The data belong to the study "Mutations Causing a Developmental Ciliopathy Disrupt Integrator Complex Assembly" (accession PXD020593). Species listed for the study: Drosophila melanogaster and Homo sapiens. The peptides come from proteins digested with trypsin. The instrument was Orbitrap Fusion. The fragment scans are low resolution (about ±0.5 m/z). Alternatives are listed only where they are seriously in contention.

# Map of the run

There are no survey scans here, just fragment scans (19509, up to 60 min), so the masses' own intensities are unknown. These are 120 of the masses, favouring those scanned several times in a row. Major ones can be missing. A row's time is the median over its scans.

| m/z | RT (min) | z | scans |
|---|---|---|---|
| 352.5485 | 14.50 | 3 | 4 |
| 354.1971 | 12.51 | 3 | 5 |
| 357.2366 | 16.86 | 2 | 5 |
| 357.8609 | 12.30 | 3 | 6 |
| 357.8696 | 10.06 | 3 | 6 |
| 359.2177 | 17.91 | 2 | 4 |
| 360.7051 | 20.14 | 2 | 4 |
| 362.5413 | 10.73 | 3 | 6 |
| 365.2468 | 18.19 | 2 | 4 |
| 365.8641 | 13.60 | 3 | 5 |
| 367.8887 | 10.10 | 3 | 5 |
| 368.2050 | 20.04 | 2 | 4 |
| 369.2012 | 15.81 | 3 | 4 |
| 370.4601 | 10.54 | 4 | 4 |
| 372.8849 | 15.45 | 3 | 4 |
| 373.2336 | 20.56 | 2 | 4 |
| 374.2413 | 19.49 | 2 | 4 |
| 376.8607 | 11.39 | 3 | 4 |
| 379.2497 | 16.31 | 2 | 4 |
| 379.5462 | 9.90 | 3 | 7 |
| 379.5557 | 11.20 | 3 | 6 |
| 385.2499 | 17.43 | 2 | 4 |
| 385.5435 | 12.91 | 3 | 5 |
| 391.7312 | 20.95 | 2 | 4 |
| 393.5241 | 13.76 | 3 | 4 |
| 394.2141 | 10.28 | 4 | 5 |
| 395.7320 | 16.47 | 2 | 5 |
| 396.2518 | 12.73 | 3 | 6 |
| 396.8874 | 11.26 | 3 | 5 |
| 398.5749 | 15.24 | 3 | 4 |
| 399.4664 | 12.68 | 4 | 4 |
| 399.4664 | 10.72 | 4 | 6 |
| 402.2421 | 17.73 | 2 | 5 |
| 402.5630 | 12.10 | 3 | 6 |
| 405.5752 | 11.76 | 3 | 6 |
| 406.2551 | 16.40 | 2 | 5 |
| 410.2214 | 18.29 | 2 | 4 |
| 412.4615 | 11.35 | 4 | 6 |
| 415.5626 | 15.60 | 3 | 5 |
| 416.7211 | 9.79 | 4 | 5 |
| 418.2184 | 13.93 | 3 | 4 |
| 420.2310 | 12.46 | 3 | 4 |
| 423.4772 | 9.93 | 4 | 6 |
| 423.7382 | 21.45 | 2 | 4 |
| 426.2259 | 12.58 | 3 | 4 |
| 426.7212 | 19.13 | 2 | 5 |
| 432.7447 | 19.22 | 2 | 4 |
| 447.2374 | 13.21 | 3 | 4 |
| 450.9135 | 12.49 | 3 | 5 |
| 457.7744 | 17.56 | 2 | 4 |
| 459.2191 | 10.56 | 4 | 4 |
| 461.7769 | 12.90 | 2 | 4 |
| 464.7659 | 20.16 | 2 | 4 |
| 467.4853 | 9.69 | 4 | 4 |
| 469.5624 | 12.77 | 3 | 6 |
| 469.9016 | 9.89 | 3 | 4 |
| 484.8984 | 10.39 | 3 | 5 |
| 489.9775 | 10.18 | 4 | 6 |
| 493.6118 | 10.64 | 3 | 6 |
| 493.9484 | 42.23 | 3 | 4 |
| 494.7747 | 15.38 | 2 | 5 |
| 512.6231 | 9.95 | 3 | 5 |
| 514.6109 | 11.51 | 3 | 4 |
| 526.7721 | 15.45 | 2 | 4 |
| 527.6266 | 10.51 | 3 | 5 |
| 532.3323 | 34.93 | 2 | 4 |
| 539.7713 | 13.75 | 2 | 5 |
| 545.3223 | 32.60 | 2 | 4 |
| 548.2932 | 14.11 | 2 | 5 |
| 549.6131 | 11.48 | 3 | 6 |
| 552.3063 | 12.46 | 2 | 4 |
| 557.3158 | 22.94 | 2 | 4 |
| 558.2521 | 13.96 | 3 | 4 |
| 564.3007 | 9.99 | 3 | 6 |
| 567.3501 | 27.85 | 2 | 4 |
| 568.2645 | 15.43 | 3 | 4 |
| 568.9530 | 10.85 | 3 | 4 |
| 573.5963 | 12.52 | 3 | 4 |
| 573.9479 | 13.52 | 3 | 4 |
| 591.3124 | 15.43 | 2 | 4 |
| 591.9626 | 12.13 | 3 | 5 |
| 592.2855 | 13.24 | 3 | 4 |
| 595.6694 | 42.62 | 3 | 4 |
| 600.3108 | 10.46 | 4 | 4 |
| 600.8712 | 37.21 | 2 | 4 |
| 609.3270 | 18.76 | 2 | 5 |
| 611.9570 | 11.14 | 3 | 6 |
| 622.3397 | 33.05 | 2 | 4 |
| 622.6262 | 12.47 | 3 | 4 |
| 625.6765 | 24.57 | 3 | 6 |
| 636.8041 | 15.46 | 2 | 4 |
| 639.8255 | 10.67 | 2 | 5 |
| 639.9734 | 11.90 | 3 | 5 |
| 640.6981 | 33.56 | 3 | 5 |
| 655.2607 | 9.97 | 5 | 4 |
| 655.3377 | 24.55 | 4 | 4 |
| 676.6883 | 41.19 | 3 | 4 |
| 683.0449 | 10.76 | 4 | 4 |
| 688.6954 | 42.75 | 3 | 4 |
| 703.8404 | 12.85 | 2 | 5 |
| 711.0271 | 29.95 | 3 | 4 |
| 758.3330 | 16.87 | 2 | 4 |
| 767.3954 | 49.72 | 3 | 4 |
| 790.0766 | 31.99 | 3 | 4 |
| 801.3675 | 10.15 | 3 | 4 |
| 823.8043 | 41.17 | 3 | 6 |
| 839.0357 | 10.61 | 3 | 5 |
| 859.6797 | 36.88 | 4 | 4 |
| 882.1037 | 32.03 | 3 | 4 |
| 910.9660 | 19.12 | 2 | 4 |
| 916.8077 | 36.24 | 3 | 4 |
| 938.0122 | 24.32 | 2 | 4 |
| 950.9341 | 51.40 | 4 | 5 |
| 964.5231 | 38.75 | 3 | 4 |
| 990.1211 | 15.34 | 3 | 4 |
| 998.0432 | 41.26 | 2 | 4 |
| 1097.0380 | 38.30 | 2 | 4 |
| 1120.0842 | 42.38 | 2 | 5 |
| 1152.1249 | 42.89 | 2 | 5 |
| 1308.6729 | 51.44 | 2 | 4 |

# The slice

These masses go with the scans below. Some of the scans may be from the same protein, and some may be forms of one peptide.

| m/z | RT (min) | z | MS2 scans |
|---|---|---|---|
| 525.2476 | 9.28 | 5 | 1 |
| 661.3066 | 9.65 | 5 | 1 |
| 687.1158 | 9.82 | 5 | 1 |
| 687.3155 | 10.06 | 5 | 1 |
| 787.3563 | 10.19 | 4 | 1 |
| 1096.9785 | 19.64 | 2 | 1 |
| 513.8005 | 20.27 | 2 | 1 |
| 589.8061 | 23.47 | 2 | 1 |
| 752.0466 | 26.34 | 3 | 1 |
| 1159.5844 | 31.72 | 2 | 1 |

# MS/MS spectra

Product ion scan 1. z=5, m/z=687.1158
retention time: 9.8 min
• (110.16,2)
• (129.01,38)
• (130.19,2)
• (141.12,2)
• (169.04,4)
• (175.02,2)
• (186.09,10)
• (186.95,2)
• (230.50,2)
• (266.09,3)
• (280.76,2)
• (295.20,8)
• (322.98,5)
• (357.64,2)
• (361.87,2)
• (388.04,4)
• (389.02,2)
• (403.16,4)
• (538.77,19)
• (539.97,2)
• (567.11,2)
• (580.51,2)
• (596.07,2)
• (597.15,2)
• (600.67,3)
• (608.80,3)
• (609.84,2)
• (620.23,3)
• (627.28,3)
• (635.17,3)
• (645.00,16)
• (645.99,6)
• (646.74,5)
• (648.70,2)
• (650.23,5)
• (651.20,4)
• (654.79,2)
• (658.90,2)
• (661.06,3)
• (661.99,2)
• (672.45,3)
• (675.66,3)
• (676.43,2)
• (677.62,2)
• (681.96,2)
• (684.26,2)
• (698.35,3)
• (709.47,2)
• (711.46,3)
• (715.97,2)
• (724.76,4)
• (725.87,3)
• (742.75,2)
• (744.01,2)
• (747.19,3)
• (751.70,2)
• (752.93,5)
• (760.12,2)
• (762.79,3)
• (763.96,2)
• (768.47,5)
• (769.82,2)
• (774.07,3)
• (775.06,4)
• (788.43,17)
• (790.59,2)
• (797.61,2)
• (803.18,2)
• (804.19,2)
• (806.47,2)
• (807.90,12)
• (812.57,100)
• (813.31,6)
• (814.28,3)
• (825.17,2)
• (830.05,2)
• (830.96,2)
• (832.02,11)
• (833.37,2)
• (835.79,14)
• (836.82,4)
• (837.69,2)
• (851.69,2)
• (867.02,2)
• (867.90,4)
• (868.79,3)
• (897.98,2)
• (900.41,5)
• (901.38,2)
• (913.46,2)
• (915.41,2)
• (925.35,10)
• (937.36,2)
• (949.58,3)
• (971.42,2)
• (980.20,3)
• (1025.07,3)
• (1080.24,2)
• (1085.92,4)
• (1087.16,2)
Proposed sequence: GKPPAHAGGGPPSQQQHHSASEPDWDADERER
ID confidence: 0.99
Next best: n/a
Peaks accounted for: y1 = 175.02, b2 = 186.09, y8^2+ = 538.77, y10^2+ = 645.00, b8-18 = 698.35, y13^2+ = 788.43, b17-18^2+ = 807.90, b10-18 = 812.57, y14^2+ = 832.02, y21^3+ = 835.79, y25^3+ = 925.35

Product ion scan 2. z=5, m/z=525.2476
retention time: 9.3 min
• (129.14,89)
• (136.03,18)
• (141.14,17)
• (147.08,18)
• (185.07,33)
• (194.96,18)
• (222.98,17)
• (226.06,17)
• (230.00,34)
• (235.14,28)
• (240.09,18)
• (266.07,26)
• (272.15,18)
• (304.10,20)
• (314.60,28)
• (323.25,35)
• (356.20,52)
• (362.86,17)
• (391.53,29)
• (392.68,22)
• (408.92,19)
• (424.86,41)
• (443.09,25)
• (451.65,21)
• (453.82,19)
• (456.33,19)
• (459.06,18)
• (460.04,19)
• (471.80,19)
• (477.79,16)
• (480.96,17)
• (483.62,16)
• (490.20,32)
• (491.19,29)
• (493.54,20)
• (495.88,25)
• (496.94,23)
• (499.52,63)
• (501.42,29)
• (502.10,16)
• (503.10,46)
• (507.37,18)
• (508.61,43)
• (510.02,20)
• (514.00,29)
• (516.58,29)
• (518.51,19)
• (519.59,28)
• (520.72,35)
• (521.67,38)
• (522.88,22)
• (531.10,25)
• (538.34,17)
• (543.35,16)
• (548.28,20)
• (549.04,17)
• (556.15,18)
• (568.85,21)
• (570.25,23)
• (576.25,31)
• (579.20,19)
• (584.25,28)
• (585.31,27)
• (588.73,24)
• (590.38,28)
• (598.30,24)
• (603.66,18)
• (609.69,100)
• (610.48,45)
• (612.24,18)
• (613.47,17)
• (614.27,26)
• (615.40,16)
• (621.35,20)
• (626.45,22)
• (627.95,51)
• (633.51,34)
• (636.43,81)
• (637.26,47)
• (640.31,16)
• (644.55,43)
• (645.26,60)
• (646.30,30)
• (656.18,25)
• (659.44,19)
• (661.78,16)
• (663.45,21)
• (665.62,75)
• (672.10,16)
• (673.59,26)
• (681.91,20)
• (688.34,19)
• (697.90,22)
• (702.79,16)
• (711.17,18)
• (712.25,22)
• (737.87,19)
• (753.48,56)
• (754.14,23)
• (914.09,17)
Proposed sequence: DNDDAPPAPSHPHPASPHHHVHPR
ID confidence: 0.99
Next best: n/a
Peaks accounted for: b2 = 230.00, y2 = 272.15, y5^2+ = 323.25, b4 = 460.04, y4-18 = 490.20, precursor-18^5+ = 521.67, b5 = 531.10, y16^3+ = 609.69, y17^3+ = 633.51, y11^2+ = 636.43, y5 = 645.26, y5 isotope = 646.30, y18^3+ = 665.62, y13^2+ = 753.48, y16^2+ = 914.09

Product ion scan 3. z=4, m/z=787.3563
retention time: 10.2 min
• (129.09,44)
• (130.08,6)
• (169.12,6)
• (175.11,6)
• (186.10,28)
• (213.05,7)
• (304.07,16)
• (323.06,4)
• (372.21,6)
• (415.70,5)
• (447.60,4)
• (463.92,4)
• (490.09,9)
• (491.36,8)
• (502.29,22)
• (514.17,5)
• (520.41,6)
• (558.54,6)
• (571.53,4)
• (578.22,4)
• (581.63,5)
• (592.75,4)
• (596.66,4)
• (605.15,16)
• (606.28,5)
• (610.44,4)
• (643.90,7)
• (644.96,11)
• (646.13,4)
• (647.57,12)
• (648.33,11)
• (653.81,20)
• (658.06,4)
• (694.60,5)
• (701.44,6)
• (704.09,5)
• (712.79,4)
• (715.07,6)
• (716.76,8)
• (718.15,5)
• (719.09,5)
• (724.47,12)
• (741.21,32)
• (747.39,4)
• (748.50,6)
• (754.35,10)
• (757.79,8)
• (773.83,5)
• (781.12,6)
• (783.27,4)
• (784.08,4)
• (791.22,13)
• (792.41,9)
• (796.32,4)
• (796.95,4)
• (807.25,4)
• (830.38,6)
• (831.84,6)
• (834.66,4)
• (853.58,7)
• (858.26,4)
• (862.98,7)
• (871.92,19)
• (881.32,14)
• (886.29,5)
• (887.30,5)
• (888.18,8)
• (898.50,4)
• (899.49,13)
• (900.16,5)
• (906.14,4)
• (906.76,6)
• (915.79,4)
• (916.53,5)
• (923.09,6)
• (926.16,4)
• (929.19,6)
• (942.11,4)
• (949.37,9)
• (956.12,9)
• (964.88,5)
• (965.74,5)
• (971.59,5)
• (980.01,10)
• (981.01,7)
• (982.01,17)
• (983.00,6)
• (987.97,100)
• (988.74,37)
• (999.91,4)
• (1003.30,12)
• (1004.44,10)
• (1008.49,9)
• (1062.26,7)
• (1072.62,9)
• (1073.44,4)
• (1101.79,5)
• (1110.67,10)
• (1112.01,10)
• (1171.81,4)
Compared with scan 1, the neutral mass is about 285.15 Da lighter. The peaks in common include scan 1's b2 and y1. Moved by the same mass, divided by the ion's charge: scan 1's y10^2+ to 502.29 (y8^2+ here).
Proposed sequence: GKPPAHAGGGPPSQQQHHSASEPDWDADER
ID confidence: 0.99
Next best: n/a
Peaks accounted for: y1 = 175.11, b2 = 186.10, y2 = 304.07, y4 = 490.09, y8^2+ = 502.29, y5 = 605.15, y5 isotope = 606.28, y6 = 791.22, y6 isotope = 792.41, b10 = 830.38, y15-18^2+ = 881.32, y25^3+ or a11 = 899.49, y28^3+ = 987.97, y8 = 1003.30, b22^2+ = 1072.62, y19^2+ = 1110.67, b23-18^2+ = 1112.01

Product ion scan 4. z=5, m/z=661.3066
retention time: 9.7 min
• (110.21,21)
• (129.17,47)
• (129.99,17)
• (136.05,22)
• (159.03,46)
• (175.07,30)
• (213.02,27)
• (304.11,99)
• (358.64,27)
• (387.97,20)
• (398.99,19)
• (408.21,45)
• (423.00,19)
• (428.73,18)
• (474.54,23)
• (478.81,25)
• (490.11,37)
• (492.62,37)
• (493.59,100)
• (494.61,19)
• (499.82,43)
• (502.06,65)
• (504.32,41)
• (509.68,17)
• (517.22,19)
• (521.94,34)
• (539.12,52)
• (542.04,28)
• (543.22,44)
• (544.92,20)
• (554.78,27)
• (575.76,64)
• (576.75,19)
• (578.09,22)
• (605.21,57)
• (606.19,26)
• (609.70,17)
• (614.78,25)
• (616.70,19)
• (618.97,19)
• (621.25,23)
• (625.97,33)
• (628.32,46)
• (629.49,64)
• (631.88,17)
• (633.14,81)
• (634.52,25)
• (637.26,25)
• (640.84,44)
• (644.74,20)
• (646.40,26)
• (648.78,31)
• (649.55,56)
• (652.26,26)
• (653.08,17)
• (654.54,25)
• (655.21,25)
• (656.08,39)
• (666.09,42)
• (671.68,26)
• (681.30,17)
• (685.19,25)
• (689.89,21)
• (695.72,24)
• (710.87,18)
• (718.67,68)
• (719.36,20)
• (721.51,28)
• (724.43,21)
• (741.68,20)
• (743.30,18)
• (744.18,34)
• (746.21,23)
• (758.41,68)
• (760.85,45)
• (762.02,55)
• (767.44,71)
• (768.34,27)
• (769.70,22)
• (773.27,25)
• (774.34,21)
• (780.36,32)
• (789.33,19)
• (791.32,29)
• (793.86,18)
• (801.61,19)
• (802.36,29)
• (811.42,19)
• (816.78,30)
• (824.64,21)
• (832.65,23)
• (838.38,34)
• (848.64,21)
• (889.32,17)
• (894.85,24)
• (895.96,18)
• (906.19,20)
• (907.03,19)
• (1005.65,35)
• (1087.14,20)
Compared with scan 3, this peptide measures about 156.10 Da heavier. The peaks in common include that scan's y1, y2, y4, y5 and y6.
Proposed sequence: RGKPPAHAGGGPPSQQQHHSASEPDWDADER
ID confidence: 0.99
Next best: n/a
Peaks accounted for: immonium H = 110.21, a1 = 129.17, immonium W = 159.03, y1 = 175.07, y2 = 304.11, b8^2+ = 408.21, y4 = 490.11, y5 = 605.21, y5 isotope = 606.19, b14^2+ = 634.52, y20^3+ or y6-18 = 773.27, y6 = 791.32, b25^3+ = 838.38, y7-17 = 889.32, b18^2+ = 894.85, y7 = 906.19

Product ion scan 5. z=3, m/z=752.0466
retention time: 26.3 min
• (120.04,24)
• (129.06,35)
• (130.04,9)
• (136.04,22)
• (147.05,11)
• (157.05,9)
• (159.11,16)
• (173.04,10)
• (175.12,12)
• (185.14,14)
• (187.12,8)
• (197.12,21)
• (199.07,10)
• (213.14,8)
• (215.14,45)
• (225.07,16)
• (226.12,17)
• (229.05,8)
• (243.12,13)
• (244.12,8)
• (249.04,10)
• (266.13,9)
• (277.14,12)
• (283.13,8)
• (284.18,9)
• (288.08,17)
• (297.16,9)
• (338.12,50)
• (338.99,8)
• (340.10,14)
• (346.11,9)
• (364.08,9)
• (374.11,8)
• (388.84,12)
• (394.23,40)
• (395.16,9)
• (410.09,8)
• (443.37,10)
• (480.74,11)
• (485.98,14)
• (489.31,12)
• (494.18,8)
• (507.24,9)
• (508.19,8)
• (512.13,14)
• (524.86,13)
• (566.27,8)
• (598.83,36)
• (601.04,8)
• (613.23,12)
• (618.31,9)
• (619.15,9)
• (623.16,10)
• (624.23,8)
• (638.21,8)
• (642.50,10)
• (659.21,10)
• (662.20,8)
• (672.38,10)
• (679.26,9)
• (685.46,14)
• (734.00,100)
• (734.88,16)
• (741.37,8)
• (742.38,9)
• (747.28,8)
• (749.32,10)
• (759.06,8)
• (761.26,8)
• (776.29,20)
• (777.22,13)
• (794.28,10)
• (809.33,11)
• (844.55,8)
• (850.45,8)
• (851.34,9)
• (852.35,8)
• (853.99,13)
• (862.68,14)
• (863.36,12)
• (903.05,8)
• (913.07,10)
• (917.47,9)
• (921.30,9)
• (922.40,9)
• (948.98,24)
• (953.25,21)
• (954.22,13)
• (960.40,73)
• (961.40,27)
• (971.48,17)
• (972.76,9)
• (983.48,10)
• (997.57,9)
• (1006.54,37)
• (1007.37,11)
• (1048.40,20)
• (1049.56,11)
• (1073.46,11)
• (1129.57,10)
Proposed sequence: ELDGDEEPPAKIPSPLLDYR
ID confidence: 0.99
Next best: n/a
Peaks accounted for: immonium Y = 136.04, y1-18 = 157.05, y1 = 175.12, a2 = 215.14, b2-18 = 225.07, b2 = 243.12, y2 = 338.12, b3-18 or y5^2+ = 340.10, b5-18 = 512.13, y4 = 566.27, b6 = 659.21, y5 = 679.26, y12^2+ = 685.46, y13^2+ = 734.00, y6 = 776.29, y6 isotope = 777.22, y7 = 863.36, y17^2+ = 948.98, y8 = 960.40, y8 isotope = 961.40, y18^2+ = 1006.54, y9 = 1073.46

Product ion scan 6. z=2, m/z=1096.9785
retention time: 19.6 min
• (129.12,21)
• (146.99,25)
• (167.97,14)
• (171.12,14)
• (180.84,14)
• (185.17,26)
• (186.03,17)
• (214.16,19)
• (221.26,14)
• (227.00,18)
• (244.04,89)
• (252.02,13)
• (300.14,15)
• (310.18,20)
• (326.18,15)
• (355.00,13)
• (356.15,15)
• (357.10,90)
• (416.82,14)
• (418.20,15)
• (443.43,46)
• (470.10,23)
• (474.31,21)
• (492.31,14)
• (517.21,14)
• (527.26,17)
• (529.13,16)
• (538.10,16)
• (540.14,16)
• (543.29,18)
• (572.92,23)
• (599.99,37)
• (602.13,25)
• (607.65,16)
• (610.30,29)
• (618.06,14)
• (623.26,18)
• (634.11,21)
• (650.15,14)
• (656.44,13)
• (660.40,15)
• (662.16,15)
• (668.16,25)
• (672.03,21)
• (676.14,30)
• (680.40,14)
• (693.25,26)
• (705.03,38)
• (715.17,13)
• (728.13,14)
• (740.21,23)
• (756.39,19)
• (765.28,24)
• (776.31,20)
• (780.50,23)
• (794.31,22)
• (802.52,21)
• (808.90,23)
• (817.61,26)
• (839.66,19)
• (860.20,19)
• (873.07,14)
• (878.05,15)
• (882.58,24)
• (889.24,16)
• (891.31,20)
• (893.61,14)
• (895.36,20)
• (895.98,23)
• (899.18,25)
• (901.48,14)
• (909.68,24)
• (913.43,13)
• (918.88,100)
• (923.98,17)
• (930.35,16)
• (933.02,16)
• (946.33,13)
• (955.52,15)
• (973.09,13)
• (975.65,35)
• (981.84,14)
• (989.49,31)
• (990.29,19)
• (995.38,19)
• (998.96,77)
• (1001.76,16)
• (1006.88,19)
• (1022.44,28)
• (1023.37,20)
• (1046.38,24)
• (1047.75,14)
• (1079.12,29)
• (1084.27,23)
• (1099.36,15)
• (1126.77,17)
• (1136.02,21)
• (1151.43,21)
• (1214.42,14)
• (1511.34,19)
Proposed sequence: NELPTETEQEMDTNADEVK
ID confidence: 0.90
Next best: n/a
Peaks accounted for: y1-18 = 129.12, y1 = 146.99, b2-17 = 227.00, b2 = 244.04, b3 = 357.10, a5 = 527.26, b5-17 = 538.10, y12^2+ = 705.03, y7 = 776.31, y8 = 891.31, y16^2+ = 918.88, y17^2+ = 975.65, y9 = 1022.44, y9 isotope = 1023.37, y10 = 1151.43

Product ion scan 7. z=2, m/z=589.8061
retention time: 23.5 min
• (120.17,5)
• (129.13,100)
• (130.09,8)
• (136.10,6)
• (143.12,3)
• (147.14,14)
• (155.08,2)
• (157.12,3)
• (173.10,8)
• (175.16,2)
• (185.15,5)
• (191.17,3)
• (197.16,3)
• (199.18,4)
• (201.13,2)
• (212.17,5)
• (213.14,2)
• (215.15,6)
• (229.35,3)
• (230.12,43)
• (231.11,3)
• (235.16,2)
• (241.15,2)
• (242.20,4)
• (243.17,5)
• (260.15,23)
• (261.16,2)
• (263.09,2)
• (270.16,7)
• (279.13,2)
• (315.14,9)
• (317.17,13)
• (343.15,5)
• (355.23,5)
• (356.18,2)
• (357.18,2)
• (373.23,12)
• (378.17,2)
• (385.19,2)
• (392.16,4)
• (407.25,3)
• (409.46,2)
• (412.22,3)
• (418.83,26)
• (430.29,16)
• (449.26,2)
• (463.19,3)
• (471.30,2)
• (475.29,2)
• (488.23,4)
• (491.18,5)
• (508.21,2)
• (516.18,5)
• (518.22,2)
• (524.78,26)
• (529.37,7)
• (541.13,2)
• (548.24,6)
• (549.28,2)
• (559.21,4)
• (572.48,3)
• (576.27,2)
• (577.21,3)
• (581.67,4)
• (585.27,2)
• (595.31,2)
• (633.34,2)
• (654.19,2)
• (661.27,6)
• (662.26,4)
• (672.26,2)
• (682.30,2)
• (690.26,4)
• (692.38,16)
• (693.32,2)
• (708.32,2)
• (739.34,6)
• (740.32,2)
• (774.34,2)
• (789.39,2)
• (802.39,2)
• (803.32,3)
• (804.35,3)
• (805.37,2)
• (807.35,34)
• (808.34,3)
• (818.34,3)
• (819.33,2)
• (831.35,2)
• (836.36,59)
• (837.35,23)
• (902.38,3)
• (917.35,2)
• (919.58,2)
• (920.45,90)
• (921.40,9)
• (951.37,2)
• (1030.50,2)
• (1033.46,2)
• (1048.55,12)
Proposed sequence: DGGLPGSSTFLK
ID confidence: 0.99
Next best: n/a
Peaks accounted for: immonium F = 120.17, y1-18 = 129.13, y1 = 147.14, b2 = 173.10, b3-18 = 212.17, b3 = 230.12, y2-18 = 242.20, y2-17 = 243.17, y2 = 260.15, a4 = 315.14, b4 = 343.15, y3 = 407.25, a5 = 412.22, y8^2+ = 418.83, y4 = 508.21, y6 = 682.30, y7 = 739.34, y7 isotope = 740.32, y8-18 = 818.34, y8 = 836.36, y8 isotope = 837.35

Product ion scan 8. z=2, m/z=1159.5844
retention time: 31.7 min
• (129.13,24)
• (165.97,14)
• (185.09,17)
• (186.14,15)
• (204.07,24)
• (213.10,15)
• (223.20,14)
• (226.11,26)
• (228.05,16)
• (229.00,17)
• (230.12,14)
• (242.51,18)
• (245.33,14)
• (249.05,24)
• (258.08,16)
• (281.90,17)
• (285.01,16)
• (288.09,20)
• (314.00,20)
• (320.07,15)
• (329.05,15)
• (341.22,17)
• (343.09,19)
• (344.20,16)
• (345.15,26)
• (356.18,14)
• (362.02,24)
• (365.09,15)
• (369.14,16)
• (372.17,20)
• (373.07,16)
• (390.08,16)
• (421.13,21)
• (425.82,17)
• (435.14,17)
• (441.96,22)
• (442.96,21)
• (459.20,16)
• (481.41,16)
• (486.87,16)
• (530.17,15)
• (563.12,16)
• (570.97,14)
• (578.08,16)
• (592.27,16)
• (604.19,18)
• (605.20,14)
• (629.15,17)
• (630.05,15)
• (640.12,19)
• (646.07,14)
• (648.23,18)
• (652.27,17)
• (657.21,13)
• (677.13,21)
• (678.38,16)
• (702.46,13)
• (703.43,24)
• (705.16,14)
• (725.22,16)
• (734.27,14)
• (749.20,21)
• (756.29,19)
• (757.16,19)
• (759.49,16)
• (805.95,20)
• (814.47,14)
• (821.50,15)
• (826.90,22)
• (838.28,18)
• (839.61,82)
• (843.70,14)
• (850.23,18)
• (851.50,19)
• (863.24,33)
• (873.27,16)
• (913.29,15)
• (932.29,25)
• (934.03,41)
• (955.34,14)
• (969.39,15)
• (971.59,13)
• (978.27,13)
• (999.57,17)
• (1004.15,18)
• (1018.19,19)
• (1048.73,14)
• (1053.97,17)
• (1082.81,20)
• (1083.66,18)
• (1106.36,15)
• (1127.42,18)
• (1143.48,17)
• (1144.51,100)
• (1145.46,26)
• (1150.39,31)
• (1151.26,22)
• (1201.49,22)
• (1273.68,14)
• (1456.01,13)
Proposed sequence: EFLASQQQLEPLAC[Carbamidomethyl]VQMGLR
ID confidence: 0.99
Next best: n/a
Peaks accounted for: a2 = 249.05, y2 = 288.09, y3 = 345.15, a3 = 362.02, b3-18 = 372.17, b3 = 390.08, b5-18 = 530.17, y5 = 604.19, a6 = 648.23, y6 = 703.43, y7 = 863.24, b8 = 932.29, y8 = 934.03, y10 = 1144.51, y10 isotope = 1145.46, precursor-18^2+ = 1150.39, y11 = 1273.68

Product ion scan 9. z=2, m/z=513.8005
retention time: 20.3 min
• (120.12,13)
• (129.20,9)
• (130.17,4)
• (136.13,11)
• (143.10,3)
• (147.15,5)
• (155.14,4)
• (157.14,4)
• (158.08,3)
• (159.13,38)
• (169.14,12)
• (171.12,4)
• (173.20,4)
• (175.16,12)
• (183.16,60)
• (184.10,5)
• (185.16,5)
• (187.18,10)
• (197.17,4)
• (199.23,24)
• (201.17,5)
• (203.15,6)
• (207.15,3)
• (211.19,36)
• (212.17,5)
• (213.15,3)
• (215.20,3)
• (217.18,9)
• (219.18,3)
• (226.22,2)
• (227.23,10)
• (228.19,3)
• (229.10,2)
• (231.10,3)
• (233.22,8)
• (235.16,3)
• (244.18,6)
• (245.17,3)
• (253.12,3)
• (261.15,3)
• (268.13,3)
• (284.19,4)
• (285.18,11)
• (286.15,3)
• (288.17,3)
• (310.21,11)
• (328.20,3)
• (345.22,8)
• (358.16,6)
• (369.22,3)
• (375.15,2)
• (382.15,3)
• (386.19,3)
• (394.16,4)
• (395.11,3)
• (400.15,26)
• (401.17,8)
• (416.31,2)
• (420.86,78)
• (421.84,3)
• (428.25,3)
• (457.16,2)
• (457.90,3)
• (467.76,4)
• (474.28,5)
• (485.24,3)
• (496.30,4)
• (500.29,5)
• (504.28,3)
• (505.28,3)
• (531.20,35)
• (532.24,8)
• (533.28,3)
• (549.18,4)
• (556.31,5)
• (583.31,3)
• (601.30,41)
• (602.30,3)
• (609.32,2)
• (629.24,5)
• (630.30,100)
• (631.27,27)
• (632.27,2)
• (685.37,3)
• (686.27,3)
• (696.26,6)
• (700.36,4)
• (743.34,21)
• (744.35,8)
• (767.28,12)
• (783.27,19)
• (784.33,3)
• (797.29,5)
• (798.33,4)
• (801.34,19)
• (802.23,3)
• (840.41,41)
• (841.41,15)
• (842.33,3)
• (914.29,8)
Proposed sequence: SVPIVGEGLR
ID confidence: 0.99
Next best: n/a
Peaks accounted for: a2 = 159.13, b2-18 = 169.14, y1 = 175.16, b2 = 187.18, b3 = 284.19, y2 = 288.17, y3 = 345.22, a4 = 369.22, y8^2+ = 420.86, y4-17 = 457.16, y4 = 474.28, b5 = 496.30, y5 = 531.20, y5 isotope = 532.24, y6 = 630.30, y6 isotope = 631.27, y7 = 743.34, y7 isotope = 744.35, y8 = 840.41, y8 isotope = 841.41

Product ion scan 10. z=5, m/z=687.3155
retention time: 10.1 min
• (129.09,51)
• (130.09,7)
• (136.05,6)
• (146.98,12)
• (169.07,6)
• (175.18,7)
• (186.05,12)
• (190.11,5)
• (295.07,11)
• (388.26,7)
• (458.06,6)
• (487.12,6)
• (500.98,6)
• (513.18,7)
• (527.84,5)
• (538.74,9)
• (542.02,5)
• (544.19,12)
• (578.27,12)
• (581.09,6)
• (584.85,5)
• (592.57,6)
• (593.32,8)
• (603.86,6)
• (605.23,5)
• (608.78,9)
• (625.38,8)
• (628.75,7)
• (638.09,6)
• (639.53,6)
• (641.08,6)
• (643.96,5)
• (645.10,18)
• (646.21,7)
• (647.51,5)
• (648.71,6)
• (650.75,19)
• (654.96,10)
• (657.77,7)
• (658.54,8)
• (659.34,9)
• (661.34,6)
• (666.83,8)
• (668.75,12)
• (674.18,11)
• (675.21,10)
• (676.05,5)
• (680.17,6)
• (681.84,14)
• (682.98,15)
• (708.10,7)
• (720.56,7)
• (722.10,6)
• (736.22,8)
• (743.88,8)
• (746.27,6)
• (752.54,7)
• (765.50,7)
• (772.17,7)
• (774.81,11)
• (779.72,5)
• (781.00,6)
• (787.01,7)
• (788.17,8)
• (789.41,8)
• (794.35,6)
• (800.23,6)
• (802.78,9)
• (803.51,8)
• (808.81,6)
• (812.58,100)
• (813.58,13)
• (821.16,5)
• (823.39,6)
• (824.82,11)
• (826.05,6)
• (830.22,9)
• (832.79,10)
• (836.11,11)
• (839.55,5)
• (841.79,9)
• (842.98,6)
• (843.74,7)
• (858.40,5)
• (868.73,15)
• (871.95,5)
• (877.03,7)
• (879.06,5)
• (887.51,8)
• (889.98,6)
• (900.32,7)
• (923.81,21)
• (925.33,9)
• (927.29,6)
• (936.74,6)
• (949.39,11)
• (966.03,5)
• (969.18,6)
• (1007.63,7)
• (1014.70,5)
Proposed sequence: GKPPAHAGGGPPSQQQHHSASEPDWDADERER selected as M+1
ID confidence: 0.95
Next best: n/a
Peaks accounted for: y1 = 175.18, b2 = 186.05, y4^2+ or b6^2+ = 295.07, y8^2+ = 538.74, y10^2+ = 645.10, b7 = 659.34, y20^3+ = 803.51, b10-18 = 812.58, b10-18 isotope = 813.58, y25^3+ = 925.33

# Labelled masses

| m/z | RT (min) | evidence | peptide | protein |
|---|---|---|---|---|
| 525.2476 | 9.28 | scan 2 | DNDDAPPAPSHPHPASPHHHVHPR | Flacc |
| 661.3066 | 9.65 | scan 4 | RGKPPAHAGGGPPSQQQHHSASEPDWDADER | Flacc |
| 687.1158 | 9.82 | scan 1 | GKPPAHAGGGPPSQQQHHSASEPDWDADERER | Flacc |
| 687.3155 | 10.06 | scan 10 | GKPPAHAGGGPPSQQQHHSASEPDWDADERER selected as M+1 | Flacc |
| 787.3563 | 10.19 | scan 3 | GKPPAHAGGGPPSQQQHHSASEPDWDADER | Flacc |
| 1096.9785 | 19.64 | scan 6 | NELPTETEQEMDTNADEVK | Flacc |
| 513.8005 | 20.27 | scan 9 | SVPIVGEGLR | Flacc |
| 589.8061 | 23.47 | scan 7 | DGGLPGSSTFLK | Flacc |
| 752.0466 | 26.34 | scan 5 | ELDGDEEPPAKIPSPLLDYR | Flacc |
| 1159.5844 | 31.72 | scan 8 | EFLASQQQLEPLAC[Carbamidomethyl]VQMGLR | Flacc |

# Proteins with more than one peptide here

- Scans 1, 2, 3, 4, 5, 6, 7, 8, 9 and 10: 9 peptides of Fl(2)d-associated complex component (Flacc, Q9VWN4, Drosophila melanogaster). These scans cover residues 560-592, 655-678, 745-756, 901-919, 1041-1080 and 1126-1135 of its 1150 residues.